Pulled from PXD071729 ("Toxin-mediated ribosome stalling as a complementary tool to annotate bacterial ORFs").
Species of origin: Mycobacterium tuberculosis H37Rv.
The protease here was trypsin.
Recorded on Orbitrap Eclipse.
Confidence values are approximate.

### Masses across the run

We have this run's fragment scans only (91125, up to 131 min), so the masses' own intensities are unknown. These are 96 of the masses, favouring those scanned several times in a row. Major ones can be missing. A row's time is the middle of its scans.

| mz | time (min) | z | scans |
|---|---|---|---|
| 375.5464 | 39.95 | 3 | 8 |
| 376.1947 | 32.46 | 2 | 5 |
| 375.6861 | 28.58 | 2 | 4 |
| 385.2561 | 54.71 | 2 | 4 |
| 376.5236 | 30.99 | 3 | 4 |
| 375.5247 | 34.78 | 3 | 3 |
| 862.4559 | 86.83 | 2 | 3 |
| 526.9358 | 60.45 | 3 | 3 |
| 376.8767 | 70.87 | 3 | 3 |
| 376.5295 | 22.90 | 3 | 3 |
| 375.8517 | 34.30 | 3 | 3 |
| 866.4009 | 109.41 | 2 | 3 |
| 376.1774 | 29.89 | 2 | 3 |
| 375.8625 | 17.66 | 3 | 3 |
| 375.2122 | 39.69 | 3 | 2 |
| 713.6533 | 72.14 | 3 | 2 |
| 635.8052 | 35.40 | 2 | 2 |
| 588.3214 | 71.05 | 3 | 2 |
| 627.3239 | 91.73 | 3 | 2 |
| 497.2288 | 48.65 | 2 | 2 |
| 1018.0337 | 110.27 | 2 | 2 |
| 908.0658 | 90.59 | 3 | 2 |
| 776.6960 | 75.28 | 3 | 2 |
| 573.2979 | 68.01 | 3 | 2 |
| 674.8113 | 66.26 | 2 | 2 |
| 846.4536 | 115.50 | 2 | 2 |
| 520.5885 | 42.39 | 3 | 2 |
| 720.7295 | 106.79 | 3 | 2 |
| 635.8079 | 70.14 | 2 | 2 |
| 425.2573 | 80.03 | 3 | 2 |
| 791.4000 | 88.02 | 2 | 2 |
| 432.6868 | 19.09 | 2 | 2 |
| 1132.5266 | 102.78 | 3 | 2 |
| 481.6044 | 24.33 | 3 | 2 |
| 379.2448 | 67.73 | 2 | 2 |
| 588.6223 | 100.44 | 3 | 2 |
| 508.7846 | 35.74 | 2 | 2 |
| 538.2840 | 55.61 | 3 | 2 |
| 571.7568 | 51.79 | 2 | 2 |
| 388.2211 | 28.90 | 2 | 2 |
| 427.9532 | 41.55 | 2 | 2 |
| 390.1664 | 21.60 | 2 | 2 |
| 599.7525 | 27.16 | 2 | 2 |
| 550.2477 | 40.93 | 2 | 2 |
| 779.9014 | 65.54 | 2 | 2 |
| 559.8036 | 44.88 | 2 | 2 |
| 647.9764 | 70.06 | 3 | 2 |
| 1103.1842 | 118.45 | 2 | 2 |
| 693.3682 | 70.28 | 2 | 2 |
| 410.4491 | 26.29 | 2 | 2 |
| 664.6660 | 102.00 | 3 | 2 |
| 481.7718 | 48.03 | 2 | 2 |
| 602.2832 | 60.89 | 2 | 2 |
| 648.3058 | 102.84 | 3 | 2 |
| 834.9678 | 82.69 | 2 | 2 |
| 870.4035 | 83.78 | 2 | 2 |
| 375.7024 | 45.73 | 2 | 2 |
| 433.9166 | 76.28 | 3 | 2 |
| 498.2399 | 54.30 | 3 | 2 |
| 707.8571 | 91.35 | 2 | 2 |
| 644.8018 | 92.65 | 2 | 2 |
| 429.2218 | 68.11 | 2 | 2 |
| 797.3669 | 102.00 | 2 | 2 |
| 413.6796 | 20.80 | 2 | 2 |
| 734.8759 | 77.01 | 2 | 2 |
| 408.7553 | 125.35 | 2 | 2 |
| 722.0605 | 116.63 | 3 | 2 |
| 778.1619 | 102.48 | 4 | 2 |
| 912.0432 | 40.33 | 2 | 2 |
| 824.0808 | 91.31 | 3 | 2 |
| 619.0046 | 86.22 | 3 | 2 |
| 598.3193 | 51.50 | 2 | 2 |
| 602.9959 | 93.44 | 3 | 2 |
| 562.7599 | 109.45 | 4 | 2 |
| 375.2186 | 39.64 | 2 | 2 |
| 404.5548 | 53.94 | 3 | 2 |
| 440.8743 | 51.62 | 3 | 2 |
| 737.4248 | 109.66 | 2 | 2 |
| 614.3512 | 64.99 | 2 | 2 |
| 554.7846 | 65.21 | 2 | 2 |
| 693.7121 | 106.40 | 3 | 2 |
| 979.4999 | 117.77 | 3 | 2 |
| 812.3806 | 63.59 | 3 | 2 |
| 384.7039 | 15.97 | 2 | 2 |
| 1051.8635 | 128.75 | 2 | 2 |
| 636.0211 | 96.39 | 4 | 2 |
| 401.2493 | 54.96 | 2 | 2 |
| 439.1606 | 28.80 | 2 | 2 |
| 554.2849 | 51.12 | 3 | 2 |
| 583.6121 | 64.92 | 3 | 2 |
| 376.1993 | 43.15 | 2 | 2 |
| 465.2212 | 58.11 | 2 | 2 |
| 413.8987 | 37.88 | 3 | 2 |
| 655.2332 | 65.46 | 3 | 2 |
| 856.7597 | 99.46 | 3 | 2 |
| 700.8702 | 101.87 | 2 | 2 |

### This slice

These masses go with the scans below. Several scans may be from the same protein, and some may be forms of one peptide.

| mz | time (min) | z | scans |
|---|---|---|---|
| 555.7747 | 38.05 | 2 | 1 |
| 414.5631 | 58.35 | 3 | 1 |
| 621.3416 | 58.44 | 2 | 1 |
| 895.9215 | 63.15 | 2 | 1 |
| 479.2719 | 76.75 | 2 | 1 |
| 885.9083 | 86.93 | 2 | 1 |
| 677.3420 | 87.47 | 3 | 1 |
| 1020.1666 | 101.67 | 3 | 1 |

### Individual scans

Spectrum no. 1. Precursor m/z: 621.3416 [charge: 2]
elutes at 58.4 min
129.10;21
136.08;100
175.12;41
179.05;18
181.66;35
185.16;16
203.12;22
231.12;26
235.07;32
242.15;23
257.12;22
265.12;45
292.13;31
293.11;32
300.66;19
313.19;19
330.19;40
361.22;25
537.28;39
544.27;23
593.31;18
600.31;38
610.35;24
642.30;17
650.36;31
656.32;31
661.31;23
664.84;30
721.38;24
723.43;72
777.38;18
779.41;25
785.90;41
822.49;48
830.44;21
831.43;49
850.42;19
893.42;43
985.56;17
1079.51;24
Top hit: AANYVINAHLR (99%)
Identified fragments:
175.12,y1
610.35,y5
723.43,y6
822.49,y7
985.56,y8
257.12,b3
593.31,y5-NH3
136.08,Y immonium
Likely interfering peptide: YGDQEISQFR (2+), giving y4 537.28, y5 650.36, y6 779.41, y9 1079.51

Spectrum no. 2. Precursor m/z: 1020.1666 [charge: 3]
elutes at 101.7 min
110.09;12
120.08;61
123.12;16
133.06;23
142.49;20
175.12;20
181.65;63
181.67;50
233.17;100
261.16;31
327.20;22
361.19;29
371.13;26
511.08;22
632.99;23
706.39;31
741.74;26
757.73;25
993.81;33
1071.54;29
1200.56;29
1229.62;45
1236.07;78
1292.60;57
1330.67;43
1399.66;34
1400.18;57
Top hit: FIGGVLAC[+57.0215]C[+57.0215]GLAEHELTGTTTYYGLTPR at M+1 (90%)
Identified fragments:
175.12,y1
706.39,y6
1071.54,y9
1229.62,y11
1330.67,y12
1200.56,y21^2
1236.07,y22^2
1292.60,y23^2
261.16,b2
233.17,a2
327.20,internal IGGV
120.08,F immonium

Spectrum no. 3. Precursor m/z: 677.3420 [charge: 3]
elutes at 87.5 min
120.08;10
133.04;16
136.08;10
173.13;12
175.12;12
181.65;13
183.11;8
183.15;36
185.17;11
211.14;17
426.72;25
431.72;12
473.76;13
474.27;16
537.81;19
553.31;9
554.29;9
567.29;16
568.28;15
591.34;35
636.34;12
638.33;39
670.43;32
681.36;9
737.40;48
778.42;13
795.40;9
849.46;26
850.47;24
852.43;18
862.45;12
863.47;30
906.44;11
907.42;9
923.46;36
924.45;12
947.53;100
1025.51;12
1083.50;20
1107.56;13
Top hit: HLSETLNGAC[+57.0215]PIVASFGTR (99%)
Identified fragments:
175.12,y1
567.29,y5
638.33,y6
737.40,y7
850.47,y8
947.53,y9
474.27,y9^2
1107.56,y10
554.29,y10^2
568.28,b5
681.36,b6
795.40,b7
852.43,b8
426.72,b8^2
923.46,b9
1083.50,b10
906.44,b9-NH3
183.15,internal PI-CO
211.14,internal PI
120.08,F immonium
133.04,C(cam) immonium

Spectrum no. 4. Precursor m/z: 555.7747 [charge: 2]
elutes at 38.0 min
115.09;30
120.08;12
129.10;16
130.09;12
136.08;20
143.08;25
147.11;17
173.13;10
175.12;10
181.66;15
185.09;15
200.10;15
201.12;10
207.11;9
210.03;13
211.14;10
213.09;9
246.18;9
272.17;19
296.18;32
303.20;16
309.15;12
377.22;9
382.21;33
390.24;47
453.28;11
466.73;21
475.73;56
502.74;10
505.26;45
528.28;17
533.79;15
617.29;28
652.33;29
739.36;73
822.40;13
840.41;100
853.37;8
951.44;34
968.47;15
Top hit: AAQTSFDSGVK (99%)
Identified fragments:
147.11,y1
246.18,y2
303.20,y3
390.24,y4
505.26,y5
652.33,y6
739.36,y7
840.41,y8
968.47,y9
143.08,b2
129.10,y1-H2O
130.09,y1-NH3
822.40,y8-H2O
951.44,y9-NH3
475.73,y9-H2O^2
115.09,a2
200.10,internal AQ
120.08,F immonium

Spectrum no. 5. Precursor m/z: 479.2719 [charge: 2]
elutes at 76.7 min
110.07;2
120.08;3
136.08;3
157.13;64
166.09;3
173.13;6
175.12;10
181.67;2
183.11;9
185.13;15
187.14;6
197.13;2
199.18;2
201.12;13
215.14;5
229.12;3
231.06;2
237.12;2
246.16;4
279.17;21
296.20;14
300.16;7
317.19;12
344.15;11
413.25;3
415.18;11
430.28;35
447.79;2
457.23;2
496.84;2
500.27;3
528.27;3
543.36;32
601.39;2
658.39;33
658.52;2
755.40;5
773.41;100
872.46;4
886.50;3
Top hit: ALDDILAAR (99%)
Identified fragments:
175.12,y1
246.16,y2
317.19,y3
430.28,y4
543.36,y5
658.39,y6
773.41,y7
886.50,y8
185.13,b2
415.18,b4
528.27,b5
413.25,y4-NH3
755.40,y7-H2O
157.13,a2
500.27,a5
201.12,internal LD-CO
229.12,internal LD
231.06,internal DD
344.15,internal LDD
457.23,internal LDDI

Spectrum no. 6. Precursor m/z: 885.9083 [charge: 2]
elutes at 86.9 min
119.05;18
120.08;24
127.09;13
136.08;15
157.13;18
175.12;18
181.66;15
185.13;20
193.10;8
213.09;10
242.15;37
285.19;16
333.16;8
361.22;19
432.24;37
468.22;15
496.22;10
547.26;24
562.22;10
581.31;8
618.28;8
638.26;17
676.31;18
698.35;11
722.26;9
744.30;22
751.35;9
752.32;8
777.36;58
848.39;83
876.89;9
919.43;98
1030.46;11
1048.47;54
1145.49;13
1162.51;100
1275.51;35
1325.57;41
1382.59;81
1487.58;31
Top hit: IAGFGYNEAATEDAWR (99%)
Identified fragments:
175.12,y1
432.24,y3
547.26,y4
676.31,y5
777.36,y6
848.39,y7
919.43,y8
1048.47,y9
1162.51,y10
1325.57,y11
1382.59,y12
185.13,b2
242.15,b3
1030.46,y9-H2O
1145.49,y10-NH3
157.13,a2
876.89,prec-H2O^2
333.16,internal AGFG
120.08,F immonium
136.08,Y immonium

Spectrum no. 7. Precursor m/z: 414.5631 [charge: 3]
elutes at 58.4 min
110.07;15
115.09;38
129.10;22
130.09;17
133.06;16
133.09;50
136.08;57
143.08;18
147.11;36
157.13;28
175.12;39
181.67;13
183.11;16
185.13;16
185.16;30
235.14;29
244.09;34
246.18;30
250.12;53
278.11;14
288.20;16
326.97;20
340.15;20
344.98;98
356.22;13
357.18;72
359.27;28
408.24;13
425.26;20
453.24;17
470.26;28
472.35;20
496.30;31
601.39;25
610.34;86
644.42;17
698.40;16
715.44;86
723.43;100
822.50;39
The same neutral mass as scan 1, in a different charge state and at about the same time. Recurring here: that scan's y1, y5, y6 and y7.
Top hit: AANYVINAHLR (99%)
Identified fragments:
175.12,y1
288.20,y2
496.30,y4
610.34,y5
723.43,y6
822.50,y7
143.08,b2
408.24,y3-NH3
115.09,a2
110.07,H immonium
136.08,Y immonium
Likely interfering peptide: INELLVK (2+), giving y1 147.11, y2 246.18, b3 357.18, y3 359.27, b4 470.26, y4 472.35, y5 601.39, y6 715.44

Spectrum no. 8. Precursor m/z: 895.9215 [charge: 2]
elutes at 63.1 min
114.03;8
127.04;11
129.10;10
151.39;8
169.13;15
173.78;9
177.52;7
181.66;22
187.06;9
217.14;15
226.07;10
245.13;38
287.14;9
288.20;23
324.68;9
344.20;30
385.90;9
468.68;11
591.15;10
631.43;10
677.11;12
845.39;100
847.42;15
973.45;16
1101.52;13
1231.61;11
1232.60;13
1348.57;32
Top hit: LMVVSC[+57.0215]QQPGQC[+57.0215]DIR (99%)
Identified fragments:
288.20,y2
845.39,y7
973.45,y8
1101.52,y9
1348.57,y11
245.13,b2
344.20,b3
217.14,a2

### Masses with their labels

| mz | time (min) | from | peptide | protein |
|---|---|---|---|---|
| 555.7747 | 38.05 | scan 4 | AAQTSFDSGVK | papA3 |
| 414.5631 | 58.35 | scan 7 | AANYVINAHLR | papA3 |
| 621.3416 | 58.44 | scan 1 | AANYVINAHLR | papA3 |
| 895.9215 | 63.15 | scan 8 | LMVVSC[+57.0215]QQPGQC[+57.0215]DIR | papA3 |
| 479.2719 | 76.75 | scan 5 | ALDDILAAR | Conserved protein (O86353) |
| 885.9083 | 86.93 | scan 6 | IAGFGYNEAATEDAWR | Conserved protein (O86353) |
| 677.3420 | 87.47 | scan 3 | HLSETLNGAC[+57.0215]PIVASFGTR | Conserved protein (O86353) |
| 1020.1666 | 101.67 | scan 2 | FIGGVLAC[+57.0215]C[+57.0215]GLAEHELTGTTTYYGLTPR at M+1 | papA3 |

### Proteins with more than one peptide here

- Scans 1, 2, 4, 7 and 8: 4 peptides of Acyltransferase PapA3 (papA3, P9WIK5). These scans cover residues 69-94, 287-314 and 350-360 of its 472 residues.
- Scans 3, 5 and 6: 3 peptides of Conserved protein (Rv2054, O86353). These scans cover residues 85-93, 140-158 and 204-219 of its 237 residues.